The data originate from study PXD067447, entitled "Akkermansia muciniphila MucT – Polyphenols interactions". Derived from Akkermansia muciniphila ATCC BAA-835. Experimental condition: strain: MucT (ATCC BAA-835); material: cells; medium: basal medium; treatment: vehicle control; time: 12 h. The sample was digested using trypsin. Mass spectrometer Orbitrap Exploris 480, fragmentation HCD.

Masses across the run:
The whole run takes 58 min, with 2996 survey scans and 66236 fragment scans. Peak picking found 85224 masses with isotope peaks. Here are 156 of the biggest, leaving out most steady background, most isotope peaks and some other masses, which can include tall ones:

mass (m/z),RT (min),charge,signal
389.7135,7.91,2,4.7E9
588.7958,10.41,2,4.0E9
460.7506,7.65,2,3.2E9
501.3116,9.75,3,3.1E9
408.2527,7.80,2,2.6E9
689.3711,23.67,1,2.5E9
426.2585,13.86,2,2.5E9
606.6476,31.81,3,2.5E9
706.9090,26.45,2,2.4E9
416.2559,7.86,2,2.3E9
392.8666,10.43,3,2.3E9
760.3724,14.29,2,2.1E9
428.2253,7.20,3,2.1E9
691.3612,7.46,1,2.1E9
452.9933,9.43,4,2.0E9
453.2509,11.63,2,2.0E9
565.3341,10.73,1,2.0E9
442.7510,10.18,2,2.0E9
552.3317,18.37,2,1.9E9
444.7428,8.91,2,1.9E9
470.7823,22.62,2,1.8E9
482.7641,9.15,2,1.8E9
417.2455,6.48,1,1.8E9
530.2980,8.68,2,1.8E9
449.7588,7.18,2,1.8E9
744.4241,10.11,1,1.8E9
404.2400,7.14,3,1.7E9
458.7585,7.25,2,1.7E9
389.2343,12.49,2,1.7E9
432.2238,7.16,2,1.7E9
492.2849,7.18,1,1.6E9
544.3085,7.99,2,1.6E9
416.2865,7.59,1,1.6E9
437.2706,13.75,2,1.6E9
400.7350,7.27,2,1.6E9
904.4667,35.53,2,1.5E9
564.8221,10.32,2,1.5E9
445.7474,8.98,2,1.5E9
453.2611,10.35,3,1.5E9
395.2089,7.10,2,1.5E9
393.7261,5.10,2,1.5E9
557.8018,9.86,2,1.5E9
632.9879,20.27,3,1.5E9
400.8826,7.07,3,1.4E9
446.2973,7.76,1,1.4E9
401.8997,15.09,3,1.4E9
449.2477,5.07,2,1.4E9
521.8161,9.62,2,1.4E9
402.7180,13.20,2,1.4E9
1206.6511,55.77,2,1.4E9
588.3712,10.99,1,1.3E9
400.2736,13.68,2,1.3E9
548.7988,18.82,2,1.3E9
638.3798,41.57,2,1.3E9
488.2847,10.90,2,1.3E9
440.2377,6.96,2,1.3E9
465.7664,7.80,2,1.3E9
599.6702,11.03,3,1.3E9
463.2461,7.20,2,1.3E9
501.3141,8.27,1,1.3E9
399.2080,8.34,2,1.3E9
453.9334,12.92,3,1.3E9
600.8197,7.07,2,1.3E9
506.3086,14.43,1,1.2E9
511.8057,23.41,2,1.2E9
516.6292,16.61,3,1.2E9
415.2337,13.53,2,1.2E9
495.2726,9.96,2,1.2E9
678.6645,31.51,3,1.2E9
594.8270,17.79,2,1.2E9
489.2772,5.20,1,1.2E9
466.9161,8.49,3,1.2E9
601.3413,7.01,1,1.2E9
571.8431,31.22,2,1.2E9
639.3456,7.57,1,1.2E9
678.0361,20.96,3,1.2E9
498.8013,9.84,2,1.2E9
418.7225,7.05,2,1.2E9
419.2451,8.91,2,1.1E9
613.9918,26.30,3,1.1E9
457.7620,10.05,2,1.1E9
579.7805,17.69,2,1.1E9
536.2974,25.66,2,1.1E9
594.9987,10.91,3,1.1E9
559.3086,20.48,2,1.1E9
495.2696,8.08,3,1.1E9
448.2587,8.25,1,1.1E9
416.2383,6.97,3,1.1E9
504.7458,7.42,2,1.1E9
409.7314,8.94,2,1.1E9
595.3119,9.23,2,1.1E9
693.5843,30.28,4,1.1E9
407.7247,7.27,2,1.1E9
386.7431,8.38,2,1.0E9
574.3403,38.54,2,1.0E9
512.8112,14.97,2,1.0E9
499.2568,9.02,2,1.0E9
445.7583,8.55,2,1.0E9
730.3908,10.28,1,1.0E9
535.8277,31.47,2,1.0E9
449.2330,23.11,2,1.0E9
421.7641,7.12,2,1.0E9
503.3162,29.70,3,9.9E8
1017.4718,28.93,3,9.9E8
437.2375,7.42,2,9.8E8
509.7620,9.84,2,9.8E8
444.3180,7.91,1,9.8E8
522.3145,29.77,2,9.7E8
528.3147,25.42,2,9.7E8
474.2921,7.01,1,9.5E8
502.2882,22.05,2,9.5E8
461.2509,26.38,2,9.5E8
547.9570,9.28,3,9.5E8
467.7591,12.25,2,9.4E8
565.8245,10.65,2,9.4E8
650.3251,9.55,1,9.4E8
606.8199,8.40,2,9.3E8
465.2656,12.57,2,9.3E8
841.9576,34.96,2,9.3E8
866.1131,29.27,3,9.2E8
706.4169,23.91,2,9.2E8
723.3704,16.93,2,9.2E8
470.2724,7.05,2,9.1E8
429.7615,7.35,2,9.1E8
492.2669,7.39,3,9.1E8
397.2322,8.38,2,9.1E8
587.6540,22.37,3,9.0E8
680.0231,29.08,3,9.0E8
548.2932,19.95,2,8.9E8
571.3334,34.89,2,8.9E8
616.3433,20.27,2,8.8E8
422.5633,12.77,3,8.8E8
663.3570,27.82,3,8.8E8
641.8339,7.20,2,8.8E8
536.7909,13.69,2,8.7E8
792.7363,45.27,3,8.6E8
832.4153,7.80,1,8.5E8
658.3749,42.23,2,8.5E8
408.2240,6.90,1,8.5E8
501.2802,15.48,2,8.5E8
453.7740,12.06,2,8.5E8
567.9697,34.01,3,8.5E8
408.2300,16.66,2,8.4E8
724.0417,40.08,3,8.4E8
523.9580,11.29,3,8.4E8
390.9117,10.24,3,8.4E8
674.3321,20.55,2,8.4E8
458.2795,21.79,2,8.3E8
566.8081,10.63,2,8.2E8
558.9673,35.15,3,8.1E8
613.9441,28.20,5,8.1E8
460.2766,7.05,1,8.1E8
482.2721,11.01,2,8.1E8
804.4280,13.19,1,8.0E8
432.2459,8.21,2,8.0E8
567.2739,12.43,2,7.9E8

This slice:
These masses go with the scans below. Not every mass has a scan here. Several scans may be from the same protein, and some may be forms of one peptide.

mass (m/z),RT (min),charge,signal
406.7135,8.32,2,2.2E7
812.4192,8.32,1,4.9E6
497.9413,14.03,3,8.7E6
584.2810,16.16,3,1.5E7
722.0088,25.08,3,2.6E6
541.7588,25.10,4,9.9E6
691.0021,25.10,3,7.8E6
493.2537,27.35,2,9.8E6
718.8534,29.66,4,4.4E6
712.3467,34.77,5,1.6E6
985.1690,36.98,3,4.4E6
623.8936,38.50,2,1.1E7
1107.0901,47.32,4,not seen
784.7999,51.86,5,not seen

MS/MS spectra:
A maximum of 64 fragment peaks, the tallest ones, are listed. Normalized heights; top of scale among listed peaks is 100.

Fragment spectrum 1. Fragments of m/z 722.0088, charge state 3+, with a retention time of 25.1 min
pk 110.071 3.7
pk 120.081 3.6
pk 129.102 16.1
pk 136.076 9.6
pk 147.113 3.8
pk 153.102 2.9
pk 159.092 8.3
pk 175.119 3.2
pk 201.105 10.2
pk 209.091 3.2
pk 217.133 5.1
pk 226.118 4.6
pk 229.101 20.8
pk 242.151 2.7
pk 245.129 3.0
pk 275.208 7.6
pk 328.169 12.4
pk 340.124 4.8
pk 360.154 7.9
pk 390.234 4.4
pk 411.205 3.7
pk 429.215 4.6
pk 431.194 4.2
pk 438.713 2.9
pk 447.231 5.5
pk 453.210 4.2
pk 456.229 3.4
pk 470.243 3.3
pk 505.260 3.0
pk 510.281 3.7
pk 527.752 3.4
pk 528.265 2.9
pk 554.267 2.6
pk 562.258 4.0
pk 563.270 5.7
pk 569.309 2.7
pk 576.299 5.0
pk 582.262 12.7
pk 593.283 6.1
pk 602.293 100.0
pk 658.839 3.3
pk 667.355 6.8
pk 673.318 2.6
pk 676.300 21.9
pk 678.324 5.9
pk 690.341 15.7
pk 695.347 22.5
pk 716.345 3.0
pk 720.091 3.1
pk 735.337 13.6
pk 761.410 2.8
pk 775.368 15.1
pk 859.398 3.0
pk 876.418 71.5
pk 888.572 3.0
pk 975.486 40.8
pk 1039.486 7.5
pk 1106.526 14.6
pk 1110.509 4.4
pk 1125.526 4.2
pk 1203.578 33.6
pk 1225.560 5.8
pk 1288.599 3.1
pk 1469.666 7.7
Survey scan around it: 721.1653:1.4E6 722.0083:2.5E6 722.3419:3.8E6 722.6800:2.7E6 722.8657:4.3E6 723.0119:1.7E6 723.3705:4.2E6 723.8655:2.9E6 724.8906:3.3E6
Fragment matches:
147.113  y1+ +K
275.208  y2+ +K
390.234  y3+ +D
505.260  y4+ +D
576.299  y5+ +A
690.341  y6+ +N
876.418  y7+ +W
438.713  y7++
1039.486  y8+ +Y
1110.509  y9+ +A
1225.560  y10+ +D
1469.666  y12+ +PF
735.337  y12++
582.262  b5+
695.347  b6+ +I
470.243  b8++ +PF
527.752  b9++ +D
1125.526  b10+ +A
563.270  b10++
1288.599  b11+ +Y
129.102  y1-H2O+
673.318  y6-NH3+
859.398  y7-NH3+
226.118  b2-NH3+
678.324  b6-NH3+
775.368  b7-NH3+
554.267  b10-H2O++
667.355  a6+
217.133  int PF-CO
245.129  int PF
340.124  int DSH
360.154  int PFD
431.194  int PFDA
453.210  int DSHI
110.071  Imm-H
120.081  Imm-F
136.076  Imm-Y
159.092  Imm-W
Suggested sequence: NKDSHIPFDAYWNADDKK, confident
Source protein: DUF3313 domain-containing protein (Amuc_2147, B2UPS7)
Another precursor seems to contribute: AGIPMVTVNDSGGAR (2+), giving y1+ 175.119, b3+ 242.151, y5+ 447.231, y6+ 562.258, b6+ 569.309, y7+ 676.300, y10+ 975.486, y11+ 1106.526, y12+ 1203.578

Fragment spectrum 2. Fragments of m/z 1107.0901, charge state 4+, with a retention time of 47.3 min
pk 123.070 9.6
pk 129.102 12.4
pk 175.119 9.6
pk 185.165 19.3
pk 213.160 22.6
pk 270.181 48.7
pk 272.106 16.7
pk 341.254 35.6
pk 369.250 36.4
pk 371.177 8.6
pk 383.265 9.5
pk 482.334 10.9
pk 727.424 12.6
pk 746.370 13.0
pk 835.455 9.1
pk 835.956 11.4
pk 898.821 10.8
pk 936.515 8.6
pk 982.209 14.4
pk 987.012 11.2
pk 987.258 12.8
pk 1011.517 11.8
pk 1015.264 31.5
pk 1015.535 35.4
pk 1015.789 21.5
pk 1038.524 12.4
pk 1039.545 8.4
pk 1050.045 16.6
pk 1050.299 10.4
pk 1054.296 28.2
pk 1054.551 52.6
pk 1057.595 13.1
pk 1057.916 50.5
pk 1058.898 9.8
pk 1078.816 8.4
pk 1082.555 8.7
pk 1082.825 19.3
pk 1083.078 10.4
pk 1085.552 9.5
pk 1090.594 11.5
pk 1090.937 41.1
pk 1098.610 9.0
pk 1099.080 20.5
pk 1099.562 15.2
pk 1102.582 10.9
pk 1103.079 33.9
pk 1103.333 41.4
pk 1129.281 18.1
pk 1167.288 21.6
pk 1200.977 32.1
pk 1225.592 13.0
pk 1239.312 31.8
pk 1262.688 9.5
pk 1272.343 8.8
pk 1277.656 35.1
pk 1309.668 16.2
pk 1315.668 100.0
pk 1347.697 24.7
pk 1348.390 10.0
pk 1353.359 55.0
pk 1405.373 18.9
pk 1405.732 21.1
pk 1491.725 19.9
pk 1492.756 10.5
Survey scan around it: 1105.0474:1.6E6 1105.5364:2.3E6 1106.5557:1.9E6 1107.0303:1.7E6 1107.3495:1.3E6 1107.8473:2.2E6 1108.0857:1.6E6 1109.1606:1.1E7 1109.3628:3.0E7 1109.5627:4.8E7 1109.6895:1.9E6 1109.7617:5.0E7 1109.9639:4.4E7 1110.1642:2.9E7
Fragment matches: none
Suggested sequence: none found

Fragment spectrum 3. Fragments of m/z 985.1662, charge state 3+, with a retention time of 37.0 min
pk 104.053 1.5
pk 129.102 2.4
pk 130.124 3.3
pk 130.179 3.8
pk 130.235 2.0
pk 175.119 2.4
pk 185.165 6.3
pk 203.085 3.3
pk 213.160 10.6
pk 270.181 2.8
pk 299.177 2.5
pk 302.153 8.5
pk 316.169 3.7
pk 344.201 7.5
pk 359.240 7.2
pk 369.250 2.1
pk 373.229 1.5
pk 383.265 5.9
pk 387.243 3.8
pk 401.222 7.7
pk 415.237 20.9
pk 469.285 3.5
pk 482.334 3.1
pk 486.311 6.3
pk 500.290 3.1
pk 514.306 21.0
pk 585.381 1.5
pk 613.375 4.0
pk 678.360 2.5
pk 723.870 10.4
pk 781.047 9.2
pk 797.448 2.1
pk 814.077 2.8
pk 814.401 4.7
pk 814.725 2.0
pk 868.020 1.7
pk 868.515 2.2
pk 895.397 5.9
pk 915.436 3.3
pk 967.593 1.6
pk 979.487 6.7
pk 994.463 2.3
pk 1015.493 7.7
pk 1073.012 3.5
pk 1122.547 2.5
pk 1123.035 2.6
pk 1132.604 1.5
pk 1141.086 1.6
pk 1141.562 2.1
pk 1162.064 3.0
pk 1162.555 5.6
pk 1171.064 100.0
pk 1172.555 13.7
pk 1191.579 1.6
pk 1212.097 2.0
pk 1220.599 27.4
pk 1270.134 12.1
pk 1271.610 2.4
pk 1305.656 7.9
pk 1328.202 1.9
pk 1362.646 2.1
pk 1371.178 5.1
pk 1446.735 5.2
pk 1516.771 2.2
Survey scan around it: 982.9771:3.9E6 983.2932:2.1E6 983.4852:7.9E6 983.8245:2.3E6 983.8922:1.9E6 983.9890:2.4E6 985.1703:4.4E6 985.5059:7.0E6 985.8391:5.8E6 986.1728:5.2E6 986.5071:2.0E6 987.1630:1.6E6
Fragment matches:
175.119  y1+ +R
359.240  y3+ +AL
678.360  y6+ +GFD
979.487  y9+ +TAE
1446.735  y13+
723.870  y13++
915.436  y16++ +HMD
1015.493  y18++ +TV
1073.012  y19++ +D
1122.547  y20++ +V
1171.064  y21++ +P
1220.599  y22++ +V
1270.134  y23++ +V
1305.656  y24++ +A
1371.178  y25++ +M
213.160  b2+ +VL
344.201  b3+ +M
415.237  b4+ +A
514.306  b5+ +V
613.375  b6+ +V
1162.064  y21-H2O++
1162.555  y21-NH3++
1212.097  y22-NH3++
185.165  a2+
387.243  a4+
486.311  a5+
585.381  a6+
203.085  int MA
270.181  int AVV
302.153  int MAV
316.169  int LMA
401.222  int MAVV
104.053  Imm-M
Suggested sequence: VLMAVVPVDTVHMDVRPDTAEGFDALR, confident
Source protein: DUF3313 domain-containing protein (Amuc_2147, B2UPS7)

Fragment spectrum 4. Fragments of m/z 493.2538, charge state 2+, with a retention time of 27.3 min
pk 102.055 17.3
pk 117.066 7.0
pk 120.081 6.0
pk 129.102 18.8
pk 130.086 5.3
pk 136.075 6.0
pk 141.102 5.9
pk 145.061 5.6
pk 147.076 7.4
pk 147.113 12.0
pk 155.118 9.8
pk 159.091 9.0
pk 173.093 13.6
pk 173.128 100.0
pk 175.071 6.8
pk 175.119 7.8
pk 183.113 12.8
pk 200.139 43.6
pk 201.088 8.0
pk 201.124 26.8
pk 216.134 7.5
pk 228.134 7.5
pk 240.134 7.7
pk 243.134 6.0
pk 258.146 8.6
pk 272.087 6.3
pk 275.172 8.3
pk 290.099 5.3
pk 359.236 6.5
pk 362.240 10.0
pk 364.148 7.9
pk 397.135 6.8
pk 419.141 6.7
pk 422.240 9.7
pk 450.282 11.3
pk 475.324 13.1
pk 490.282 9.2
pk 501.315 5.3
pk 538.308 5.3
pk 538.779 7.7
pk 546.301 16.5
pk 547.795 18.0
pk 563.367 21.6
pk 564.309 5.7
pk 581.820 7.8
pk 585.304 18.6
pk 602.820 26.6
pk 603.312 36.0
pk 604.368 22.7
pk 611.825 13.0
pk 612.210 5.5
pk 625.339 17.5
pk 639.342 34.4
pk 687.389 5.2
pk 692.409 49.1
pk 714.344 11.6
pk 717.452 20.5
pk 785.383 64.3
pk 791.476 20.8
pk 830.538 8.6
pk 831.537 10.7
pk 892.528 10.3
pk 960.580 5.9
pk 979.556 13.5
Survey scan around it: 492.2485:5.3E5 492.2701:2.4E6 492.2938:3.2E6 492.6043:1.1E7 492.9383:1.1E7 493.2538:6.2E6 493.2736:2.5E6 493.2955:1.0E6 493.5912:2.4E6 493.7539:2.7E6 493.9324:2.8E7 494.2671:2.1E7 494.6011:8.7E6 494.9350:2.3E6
Fragment matches:
147.113  y1+ +K
275.172  y2+ +Q
422.240  y3+ +F
585.304  y4+ +Y
714.344  y5+ +E
785.383  y6+ +A
201.124  b2+ +SL
129.102  y1-H2O+
130.086  y1-NH3+
258.146  y2-NH3+
183.113  b2-H2O+
173.128  a2+
364.148  int AEY
102.055  Imm-E
120.081  Imm-F
136.075  Imm-Y
Suggested sequence: SLAEYFQK, confident
Source protein: DUF3313 domain-containing protein (Amuc_2147, B2UPS7)
Another precursor seems to contribute: GSLQDSTVELFRK (3+), giving b2+ 145.061, y3+ 450.282, y4+ 563.367, y5+ 692.409, y6+ 791.476, y7+ 892.528, y8+ 979.556

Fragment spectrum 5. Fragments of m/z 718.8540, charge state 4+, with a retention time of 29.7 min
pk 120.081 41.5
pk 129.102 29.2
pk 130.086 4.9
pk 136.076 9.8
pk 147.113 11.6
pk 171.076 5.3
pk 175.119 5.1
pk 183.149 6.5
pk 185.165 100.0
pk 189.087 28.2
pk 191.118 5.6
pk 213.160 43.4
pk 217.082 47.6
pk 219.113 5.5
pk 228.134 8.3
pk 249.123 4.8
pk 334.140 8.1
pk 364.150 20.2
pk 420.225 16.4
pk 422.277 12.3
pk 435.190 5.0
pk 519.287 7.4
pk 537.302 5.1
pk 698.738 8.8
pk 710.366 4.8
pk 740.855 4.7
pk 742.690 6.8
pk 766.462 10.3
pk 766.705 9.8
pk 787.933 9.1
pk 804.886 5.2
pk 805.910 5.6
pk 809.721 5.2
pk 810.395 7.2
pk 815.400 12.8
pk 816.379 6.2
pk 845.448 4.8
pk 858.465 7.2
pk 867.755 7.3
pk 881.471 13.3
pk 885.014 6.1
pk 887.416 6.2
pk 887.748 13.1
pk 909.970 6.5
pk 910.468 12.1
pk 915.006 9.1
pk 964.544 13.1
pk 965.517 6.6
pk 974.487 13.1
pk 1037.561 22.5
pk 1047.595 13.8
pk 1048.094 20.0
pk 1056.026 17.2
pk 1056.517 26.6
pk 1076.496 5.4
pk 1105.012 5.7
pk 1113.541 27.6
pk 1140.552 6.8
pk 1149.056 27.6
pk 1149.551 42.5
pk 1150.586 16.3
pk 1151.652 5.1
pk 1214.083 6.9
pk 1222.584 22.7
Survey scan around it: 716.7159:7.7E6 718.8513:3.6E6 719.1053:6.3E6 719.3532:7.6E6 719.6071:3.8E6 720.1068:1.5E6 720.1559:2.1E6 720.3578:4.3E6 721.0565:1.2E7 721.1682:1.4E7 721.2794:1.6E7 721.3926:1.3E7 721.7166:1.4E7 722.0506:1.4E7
Fragment matches:
147.113  y1+ +K
422.277  y3+ +FK
537.302  y4+ +D
881.471  y7+ +DTK
1037.561  y9+ +GV
519.287  y9++
787.933  y14++
845.448  y15++ +D
909.970  y16++ +E
974.487  y17++ +E
1056.026  y18++ +Y
1113.541  y19++ +D
742.690  y19+++
1149.056  y20++ +A
1222.584  y21++ +F
815.400  y21+++
887.416  y23+++ +SE
213.160  b2+ +IV
129.102  y1-H2O+
130.086  y1-NH3+
1105.012  y19-NH3++
1140.552  y20-NH3++
1214.083  y21-NH3++
185.165  a2+
189.087  int SE-CO
191.118  int FA-CO
217.082  int SE
219.113  int FA
334.140  int FAD
364.150  int SEF
435.190  int SEFA
120.081  Imm-F
136.076  Imm-Y
887.748  y23+++ isotope
910.468  y16++ isotope
1149.551  y20++ isotope
Suggested sequence: IVSEFADYEEDHSSLLGVDTKDFKK, confident
Source protein: DUF3313 domain-containing protein (Amuc_2147, B2UPS7)

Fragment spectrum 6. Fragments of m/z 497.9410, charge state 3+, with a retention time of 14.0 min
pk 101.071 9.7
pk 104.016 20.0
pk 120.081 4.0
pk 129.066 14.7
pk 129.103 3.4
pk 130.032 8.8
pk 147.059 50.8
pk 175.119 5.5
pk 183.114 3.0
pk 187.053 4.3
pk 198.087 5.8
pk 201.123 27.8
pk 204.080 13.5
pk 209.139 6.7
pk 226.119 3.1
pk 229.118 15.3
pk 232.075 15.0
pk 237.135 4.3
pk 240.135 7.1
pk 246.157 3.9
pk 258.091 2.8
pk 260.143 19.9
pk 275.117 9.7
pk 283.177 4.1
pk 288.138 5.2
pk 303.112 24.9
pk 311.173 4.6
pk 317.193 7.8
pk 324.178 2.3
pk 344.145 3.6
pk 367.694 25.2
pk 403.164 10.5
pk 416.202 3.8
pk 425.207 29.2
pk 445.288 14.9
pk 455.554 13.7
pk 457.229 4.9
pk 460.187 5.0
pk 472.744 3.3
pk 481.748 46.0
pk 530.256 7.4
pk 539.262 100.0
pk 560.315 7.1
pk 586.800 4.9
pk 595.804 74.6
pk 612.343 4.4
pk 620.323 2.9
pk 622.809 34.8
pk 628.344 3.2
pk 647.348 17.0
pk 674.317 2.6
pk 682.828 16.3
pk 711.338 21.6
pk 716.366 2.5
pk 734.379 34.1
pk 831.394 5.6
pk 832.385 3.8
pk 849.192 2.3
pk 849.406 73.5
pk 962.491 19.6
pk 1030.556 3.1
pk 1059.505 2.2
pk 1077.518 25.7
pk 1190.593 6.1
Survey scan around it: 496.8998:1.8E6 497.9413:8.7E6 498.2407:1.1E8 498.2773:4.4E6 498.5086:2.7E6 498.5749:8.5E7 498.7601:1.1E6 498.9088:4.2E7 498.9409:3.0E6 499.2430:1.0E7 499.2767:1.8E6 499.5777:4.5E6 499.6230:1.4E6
Fragment matches:
612.343  y5+
1030.556  y9+
628.344  y11++ +PQ
237.135  b2+ +HV
620.323  b6+
129.103  y1-H2O+
209.139  a2+
101.071  Imm-Q
120.081  Imm-F
Suggested sequence: HVPQTGFITHQVK, probable
Source protein: DUF3313 domain-containing protein (Amuc_2147, B2UPS7)

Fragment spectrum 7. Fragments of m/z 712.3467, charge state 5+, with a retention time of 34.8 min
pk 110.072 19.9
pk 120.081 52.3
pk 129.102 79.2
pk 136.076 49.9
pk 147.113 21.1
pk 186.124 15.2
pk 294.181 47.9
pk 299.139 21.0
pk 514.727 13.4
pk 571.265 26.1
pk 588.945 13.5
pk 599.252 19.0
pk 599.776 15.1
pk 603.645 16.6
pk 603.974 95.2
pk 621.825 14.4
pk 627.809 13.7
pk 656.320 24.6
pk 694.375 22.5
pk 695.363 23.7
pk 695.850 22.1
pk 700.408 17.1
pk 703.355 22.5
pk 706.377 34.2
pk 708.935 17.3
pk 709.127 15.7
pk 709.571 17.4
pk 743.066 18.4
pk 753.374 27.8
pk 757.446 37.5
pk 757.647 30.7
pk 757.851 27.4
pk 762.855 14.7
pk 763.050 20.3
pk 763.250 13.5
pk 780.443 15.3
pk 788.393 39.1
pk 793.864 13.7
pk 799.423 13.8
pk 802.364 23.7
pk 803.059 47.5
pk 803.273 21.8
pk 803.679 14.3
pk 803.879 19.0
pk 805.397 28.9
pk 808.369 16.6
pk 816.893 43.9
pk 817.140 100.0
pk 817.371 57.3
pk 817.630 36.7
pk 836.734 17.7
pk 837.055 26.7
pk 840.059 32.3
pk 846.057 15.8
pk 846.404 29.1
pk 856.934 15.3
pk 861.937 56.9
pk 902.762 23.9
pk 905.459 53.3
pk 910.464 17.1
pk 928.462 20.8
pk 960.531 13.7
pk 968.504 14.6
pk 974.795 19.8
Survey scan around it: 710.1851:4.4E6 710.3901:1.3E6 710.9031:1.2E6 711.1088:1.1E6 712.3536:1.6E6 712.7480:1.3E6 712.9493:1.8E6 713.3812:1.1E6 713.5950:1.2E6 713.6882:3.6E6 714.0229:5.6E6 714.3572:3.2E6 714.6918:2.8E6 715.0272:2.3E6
Fragment matches:
147.113  y1+ +K
294.181  y2+ +F
753.374  y6+
621.825  b11++
695.363  b12++ +F
788.393  b14++ +AD
808.369  b21+++
846.057  b22+++ +L
902.762  b24+++ +LG
129.102  y1-H2O+
910.464  b8-NH3+
708.935  precursor-NH3^5
110.072  Imm-H
120.081  Imm-F
136.076  Imm-Y
Suggested sequence: LRDESGRIVSEFADYEEDHSSLLGVDTKDFK, probable
Source protein: DUF3313 domain-containing protein (Amuc_2147, B2UPS7)

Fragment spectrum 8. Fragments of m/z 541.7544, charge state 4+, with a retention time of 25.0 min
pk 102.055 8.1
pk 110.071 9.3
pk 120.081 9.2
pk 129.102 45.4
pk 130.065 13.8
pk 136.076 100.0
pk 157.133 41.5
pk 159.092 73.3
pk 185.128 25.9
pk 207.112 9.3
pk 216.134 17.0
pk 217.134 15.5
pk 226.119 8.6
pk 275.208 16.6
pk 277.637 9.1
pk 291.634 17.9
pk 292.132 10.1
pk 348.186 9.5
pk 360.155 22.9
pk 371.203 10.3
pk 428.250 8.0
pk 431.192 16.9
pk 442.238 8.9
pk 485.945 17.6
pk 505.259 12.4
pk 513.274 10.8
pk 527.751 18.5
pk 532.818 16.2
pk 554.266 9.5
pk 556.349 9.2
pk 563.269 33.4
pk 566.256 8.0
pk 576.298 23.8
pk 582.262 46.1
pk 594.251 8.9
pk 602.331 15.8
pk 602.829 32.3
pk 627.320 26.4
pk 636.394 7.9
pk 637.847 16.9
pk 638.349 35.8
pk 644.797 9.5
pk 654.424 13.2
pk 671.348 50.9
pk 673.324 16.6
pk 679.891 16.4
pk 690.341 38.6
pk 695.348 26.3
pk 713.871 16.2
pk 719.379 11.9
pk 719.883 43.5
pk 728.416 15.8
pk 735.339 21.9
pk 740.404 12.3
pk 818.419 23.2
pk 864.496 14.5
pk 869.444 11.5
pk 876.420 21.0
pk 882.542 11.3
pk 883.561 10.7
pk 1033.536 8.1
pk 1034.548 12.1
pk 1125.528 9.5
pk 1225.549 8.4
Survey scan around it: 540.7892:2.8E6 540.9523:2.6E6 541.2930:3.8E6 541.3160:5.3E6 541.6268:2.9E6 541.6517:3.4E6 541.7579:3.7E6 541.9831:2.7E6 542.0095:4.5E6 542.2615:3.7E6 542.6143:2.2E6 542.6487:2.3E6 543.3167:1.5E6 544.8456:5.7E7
The same neutral mass as scan 1, at another charge and at about the same time. Shared peaks include scan 1's b10++, y2+, y4+, y5+, y6+, y7+, y10+ and y12++.
Fragment matches:
275.208  y2+ +KK
505.259  y4+ +DD
576.298  y5+ +A
690.341  y6+ +N
876.420  y7+ +W
1225.549  y10+ +DAY
735.339  y12++ +PF
582.262  b5+
291.634  b5++
695.348  b6+ +I
527.751  b9++ +PFD
1125.528  b10+ +A
563.269  b10++
644.797  b11++ +Y
129.102  y1-H2O+
226.119  b2-NH3+
554.266  b10-H2O++
360.155  int PFD
431.192  int PFDA
594.251  int PFDAY
110.071  Imm-H
120.081  Imm-F
136.076  Imm-Y
159.092  Imm-W
Suggested sequence: NKDSHIPFDAYWNADDKK, probable
Source protein: DUF3313 domain-containing protein (Amuc_2147, B2UPS7)
Another precursor seems to contribute: LADKIIVELNAAHSK (3+), giving b2+ 185.128, y3+ 371.203, b4+ 428.250, y4+ 442.238, y5+ 513.274, y6+ 627.320, y7+ 740.404, y8+ 869.444

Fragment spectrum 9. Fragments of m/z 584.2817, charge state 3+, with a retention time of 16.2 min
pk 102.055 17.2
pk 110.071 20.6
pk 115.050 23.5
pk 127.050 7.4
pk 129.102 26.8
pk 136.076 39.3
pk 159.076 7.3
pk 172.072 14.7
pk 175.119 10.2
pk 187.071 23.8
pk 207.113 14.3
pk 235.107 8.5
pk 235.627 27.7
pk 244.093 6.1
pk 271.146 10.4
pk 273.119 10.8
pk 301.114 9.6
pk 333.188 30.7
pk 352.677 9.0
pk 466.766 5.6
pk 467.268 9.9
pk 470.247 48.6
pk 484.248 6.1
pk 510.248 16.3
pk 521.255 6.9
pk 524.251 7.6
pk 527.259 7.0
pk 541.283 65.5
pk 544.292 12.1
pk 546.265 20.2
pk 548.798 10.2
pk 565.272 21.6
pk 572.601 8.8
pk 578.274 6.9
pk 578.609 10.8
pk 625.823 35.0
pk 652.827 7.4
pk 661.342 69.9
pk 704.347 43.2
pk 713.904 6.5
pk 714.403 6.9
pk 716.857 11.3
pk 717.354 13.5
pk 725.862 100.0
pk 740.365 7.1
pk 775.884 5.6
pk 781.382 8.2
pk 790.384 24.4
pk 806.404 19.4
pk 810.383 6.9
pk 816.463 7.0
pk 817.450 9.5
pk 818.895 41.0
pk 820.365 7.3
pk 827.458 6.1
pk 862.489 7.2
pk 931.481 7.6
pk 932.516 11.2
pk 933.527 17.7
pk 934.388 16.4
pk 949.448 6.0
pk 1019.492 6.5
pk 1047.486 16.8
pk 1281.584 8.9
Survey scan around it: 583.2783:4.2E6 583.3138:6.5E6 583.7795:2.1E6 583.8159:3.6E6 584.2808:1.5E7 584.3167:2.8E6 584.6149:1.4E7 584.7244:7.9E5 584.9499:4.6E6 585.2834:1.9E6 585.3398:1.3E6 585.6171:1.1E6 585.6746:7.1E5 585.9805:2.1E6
Fragment matches:
175.119  y1+ +R
333.188  y3+ +GT
470.247  y4+ +H
235.627  y4++
541.283  y5+ +A
271.146  y5++
704.347  y6+ +Y
352.677  y6++
931.481  y8+ +NL
544.292  y9++ +R
625.823  y10++ +Y
661.342  y11++ +A
725.862  y12++ +E
790.384  y13++ +E
527.259  y13+++
818.895  y14++ +G
546.265  y14+++
565.272  y15+++ +G
115.050  b2+ +GG
172.072  b3+ +G
301.114  b4+ +E
820.365  b8+
1047.486  b10+ +NL
524.251  b10++
1281.584  b12+ +YA
652.827  y11-NH3++
716.857  y12-H2O++
717.354  y12-NH3++
781.382  y13-H2O++
810.383  y14-NH3++
273.119  a4+
1019.492  a10+
578.274  precursor-H2O+++
578.609  precursor-NH3+++
159.076  int GT
187.071  int GE
207.113  int AY-CO
235.107  int AY
244.093  int GGE
102.055  Imm-E
110.071  Imm-H
136.076  Imm-Y
Suggested sequence: GGGEEAYRNLYAHGTR, confident
Source protein: NAD-dependent epimerase/dehydratase (Amuc_0069, B2ULC5)

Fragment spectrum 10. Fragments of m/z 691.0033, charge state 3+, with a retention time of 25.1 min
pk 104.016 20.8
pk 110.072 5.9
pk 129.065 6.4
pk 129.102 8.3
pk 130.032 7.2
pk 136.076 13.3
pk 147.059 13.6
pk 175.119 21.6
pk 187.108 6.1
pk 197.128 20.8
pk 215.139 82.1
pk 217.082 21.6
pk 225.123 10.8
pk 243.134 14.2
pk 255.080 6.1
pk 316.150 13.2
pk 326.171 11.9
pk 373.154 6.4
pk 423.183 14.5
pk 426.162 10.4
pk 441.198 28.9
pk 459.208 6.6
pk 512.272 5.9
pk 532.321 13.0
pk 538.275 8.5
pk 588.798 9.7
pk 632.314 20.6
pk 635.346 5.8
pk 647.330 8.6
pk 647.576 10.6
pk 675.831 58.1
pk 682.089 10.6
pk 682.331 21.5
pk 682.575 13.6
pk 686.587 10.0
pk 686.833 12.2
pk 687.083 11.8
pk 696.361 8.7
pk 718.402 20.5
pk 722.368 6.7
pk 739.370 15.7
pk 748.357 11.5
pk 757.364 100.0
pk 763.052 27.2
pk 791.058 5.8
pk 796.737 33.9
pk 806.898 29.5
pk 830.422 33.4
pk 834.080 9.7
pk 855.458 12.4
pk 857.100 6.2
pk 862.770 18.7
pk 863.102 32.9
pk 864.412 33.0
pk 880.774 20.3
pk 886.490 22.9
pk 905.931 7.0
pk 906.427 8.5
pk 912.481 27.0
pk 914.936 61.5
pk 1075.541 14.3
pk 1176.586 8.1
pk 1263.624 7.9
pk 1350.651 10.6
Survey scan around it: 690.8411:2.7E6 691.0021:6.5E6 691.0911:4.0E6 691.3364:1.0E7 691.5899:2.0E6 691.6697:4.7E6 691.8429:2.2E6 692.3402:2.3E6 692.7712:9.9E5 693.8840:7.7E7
Fragment matches:
175.119  y1+ +R
532.321  y4+ +TQK
718.402  y5+ +W
855.458  y6+ +H
912.481  y7+ +G
1075.541  y8+ +Y
538.275  y8++
1176.586  y9+ +T
588.798  y9++
1263.624  y10+ +S
632.314  y10++
1350.651  y11+ +S
675.831  y11++
757.364  y12++ +Y
806.898  y13++ +V
864.412  y14++ +D
914.936  y15++ +T
243.134  b2+ +EI
459.208  b4+ +TD
748.357  y12-H2O++
905.931  y15-H2O++
906.427  y15-NH3++
225.123  b2-H2O+
326.171  b3-H2O+
441.198  b4-H2O+
215.139  a2+
217.082  int TD
316.150  int TDV
110.072  Imm-H
136.076  Imm-Y
Suggested sequence: EITDVYSSTYGHWTQKR, confident
Source protein: DUF3313 domain-containing protein (Amuc_2147, B2UPS7)

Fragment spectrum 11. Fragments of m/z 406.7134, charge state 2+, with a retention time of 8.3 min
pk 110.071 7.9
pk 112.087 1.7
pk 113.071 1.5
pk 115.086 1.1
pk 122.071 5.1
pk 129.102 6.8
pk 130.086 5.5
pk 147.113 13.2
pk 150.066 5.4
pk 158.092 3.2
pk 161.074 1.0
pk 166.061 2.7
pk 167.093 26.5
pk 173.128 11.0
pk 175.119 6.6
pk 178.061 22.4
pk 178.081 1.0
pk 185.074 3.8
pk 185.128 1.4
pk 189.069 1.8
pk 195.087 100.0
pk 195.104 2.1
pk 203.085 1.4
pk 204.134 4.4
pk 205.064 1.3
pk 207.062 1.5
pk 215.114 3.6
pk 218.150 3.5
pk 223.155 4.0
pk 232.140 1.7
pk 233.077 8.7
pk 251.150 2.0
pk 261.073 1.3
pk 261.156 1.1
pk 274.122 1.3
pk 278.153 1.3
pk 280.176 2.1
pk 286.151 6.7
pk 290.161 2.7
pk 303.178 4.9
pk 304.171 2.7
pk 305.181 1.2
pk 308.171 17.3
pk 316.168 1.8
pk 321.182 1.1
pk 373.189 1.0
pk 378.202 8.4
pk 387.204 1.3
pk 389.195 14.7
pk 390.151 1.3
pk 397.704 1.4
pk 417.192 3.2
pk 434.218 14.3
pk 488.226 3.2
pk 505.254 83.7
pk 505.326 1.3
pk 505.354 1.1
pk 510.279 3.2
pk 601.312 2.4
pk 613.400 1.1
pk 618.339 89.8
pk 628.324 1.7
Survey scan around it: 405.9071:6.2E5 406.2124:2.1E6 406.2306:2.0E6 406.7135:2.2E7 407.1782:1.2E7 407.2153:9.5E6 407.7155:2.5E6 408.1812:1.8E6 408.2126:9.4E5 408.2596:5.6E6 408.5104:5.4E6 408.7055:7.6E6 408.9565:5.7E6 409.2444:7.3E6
Fragment matches:
175.119  y1+ +R
232.140  y2+ +G
303.178  y3+ +A
434.218  y4+ +M
505.254  y5+ +A
618.339  y6+ +I
378.202  y7++ +H
195.087  b2+ +GH
308.171  b3+ +I
158.092  y1-NH3+
215.114  y2-NH3+
286.151  y3-NH3+
417.192  y4-NH3+
488.226  y5-NH3+
601.312  y6-NH3+
290.161  b3-H2O+
167.093  a2+
280.176  a3+
397.704  precursor-H2O++
185.128  int IA
203.085  int AM
223.155  int HI-CO
251.150  int HI
274.122  int AMA
316.168  int IAM
387.204  int IAMA
110.071  Imm-H
112.087  Imm-R-NH3
Suggested sequence: GHIAMAGR, confident
Source protein: DUF3313 domain-containing protein (Amuc_2147, B2UPS7)

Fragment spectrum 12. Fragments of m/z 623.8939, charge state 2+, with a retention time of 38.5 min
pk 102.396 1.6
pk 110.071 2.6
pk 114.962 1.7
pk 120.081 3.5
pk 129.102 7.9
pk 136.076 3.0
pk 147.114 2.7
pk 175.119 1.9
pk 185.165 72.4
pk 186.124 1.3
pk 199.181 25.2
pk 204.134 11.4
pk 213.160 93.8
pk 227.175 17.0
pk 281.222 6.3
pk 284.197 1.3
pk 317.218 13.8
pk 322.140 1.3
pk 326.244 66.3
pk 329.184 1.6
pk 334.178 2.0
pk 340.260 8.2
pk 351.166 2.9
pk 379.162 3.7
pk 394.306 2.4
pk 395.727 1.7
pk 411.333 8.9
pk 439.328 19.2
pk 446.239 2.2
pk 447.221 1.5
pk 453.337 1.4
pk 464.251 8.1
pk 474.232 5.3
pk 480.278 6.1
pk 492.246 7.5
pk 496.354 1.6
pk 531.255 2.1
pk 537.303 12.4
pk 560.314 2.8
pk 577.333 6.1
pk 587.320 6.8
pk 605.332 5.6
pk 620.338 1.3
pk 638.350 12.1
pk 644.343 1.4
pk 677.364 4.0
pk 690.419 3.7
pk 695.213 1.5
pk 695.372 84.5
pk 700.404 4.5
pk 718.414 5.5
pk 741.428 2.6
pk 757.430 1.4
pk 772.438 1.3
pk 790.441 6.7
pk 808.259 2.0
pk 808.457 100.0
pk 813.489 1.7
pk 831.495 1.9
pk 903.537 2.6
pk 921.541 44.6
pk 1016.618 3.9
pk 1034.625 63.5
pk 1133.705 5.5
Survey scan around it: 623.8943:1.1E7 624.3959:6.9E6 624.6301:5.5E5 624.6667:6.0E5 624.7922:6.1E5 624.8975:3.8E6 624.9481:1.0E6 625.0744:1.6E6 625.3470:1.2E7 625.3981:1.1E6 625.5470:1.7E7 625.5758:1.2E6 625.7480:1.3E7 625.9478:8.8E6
Fragment matches:
147.114  y1+ +K
204.134  y2+ +G
317.218  y3+ +L
480.278  y4+ +Y
537.303  y5+ +G
638.350  y6+ +T
695.372  y7+ +G
808.457  y8+ +L
921.541  y9+ +I
1034.625  y10+ +L
213.160  b2+ +IV
326.244  b3+ +L
439.328  b4+ +I
129.102  y1-H2O+
186.124  y2-H2O+
620.338  y6-H2O+
677.364  y7-H2O+
790.441  y8-H2O+
395.727  y8-H2O++
903.537  y9-H2O+
1016.618  y10-H2O+
185.165  a2+
411.333  a4+
199.181  int LI-CO
227.175  int LI
284.197  int ILG
322.140  int TGY
329.184  int LGTG
334.178  int GYL
340.260  int LIL
379.162  int GTGY
136.076  Imm-Y
Suggested sequence: IVLILGTGYLGK, probable; or VILILGTGYLGK, unlikely
More than one peptide fits the precursor and some of the fragments.
Source protein: NAD-dependent epimerase/dehydratase (Amuc_0069, B2ULC5)

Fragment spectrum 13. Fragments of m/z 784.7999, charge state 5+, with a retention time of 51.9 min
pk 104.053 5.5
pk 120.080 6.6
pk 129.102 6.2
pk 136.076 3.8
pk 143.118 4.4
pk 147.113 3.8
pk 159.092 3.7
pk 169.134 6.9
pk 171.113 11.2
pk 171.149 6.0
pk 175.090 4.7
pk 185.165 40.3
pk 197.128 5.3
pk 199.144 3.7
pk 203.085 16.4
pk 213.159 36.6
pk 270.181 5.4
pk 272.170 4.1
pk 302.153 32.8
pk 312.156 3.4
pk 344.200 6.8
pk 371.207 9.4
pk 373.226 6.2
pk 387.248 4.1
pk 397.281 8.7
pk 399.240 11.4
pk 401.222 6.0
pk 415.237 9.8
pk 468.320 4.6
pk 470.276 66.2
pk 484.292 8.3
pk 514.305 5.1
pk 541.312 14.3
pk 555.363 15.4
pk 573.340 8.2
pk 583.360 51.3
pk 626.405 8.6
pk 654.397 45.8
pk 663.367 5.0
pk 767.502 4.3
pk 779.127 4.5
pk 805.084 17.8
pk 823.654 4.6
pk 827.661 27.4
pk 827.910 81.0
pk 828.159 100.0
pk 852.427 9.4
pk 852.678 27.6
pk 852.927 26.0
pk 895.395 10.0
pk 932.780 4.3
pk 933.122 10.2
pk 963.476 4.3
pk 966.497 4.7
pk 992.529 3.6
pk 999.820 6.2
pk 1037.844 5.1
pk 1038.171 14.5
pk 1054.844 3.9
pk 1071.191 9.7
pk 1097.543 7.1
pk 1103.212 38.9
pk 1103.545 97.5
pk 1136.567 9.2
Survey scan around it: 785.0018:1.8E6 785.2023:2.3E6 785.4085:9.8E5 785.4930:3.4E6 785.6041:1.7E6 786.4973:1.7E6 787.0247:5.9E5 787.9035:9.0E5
Against scan 3, this peptide measures about 966.49 Da heavier. The peaks in common include scan 3's b2+, b3+, b4+ and b5+.
Fragment matches:
147.113  y1+ +K
663.367  y11++
805.084  y21+++
932.780  y24+++ +HMD
1037.844  y27+++ +DTV
1103.212  y29+++ +PV
213.159  b2+ +VL
344.200  b3+ +M
415.237  b4+ +A
514.305  b5+ +V
129.102  y1-H2O+
185.165  a2+
104.053  Imm-M
120.080  Imm-F
136.076  Imm-Y
933.122  y24+++ isotope
1038.171  y27+++ isotope
1103.545  y29+++ isotope
Suggested sequence: VLMAVVPVDTVHMDVRPDTAEGFDALRSLAEYFQK, probable
Source protein: DUF3313 domain-containing protein (Amuc_2147, B2UPS7)

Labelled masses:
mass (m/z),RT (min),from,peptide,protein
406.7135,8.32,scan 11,GHIAMAGR,DUF3313 domain-containing protein (B2UPS7)
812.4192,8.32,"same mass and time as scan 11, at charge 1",GHIAMAGR,DUF3313 domain-containing protein (B2UPS7)
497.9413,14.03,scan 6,HVPQTGFITHQVK,DUF3313 domain-containing protein (B2UPS7)
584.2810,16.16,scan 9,GGGEEAYRNLYAHGTR,NAD-dependent epimerase/dehydratase (B2ULC5)
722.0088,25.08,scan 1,NKDSHIPFDAYWNADDKK,DUF3313 domain-containing protein (B2UPS7)
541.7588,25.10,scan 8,NKDSHIPFDAYWNADDKK,DUF3313 domain-containing protein (B2UPS7)
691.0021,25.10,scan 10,EITDVYSSTYGHWTQKR,DUF3313 domain-containing protein (B2UPS7)
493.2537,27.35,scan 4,SLAEYFQK,DUF3313 domain-containing protein (B2UPS7)
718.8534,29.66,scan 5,IVSEFADYEEDHSSLLGVDTKDFKK,DUF3313 domain-containing protein (B2UPS7)
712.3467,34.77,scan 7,LRDESGRIVSEFADYEEDHSSLLGVDTKDFK,DUF3313 domain-containing protein (B2UPS7)
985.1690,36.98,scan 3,VLMAVVPVDTVHMDVRPDTAEGFDALR,DUF3313 domain-containing protein (B2UPS7)
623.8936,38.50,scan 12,IVLILGTGYLGK,NAD-dependent epimerase/dehydratase (B2ULC5)
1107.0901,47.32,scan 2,unknown,-
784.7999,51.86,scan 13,VLMAVVPVDTVHMDVRPDTAEGFDALRSLAEYFQK,DUF3313 domain-containing protein (B2UPS7)

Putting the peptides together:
- Scans 1, 3, 4, 5, 6, 7, 8, 10, 11 and 13: 9 peptides of DUF3313 domain-containing protein (Amuc_2147, B2UPS7). These scans cover residues 32-62, 76-110, 176-215 and 229-245 of its 252 residues.
- Scans 9 and 12: 2 peptides of NAD-dependent epimerase/dehydratase (Amuc_0069, B2ULC5). These scans cover residues 11-22 and 78-93 of its 284 residues.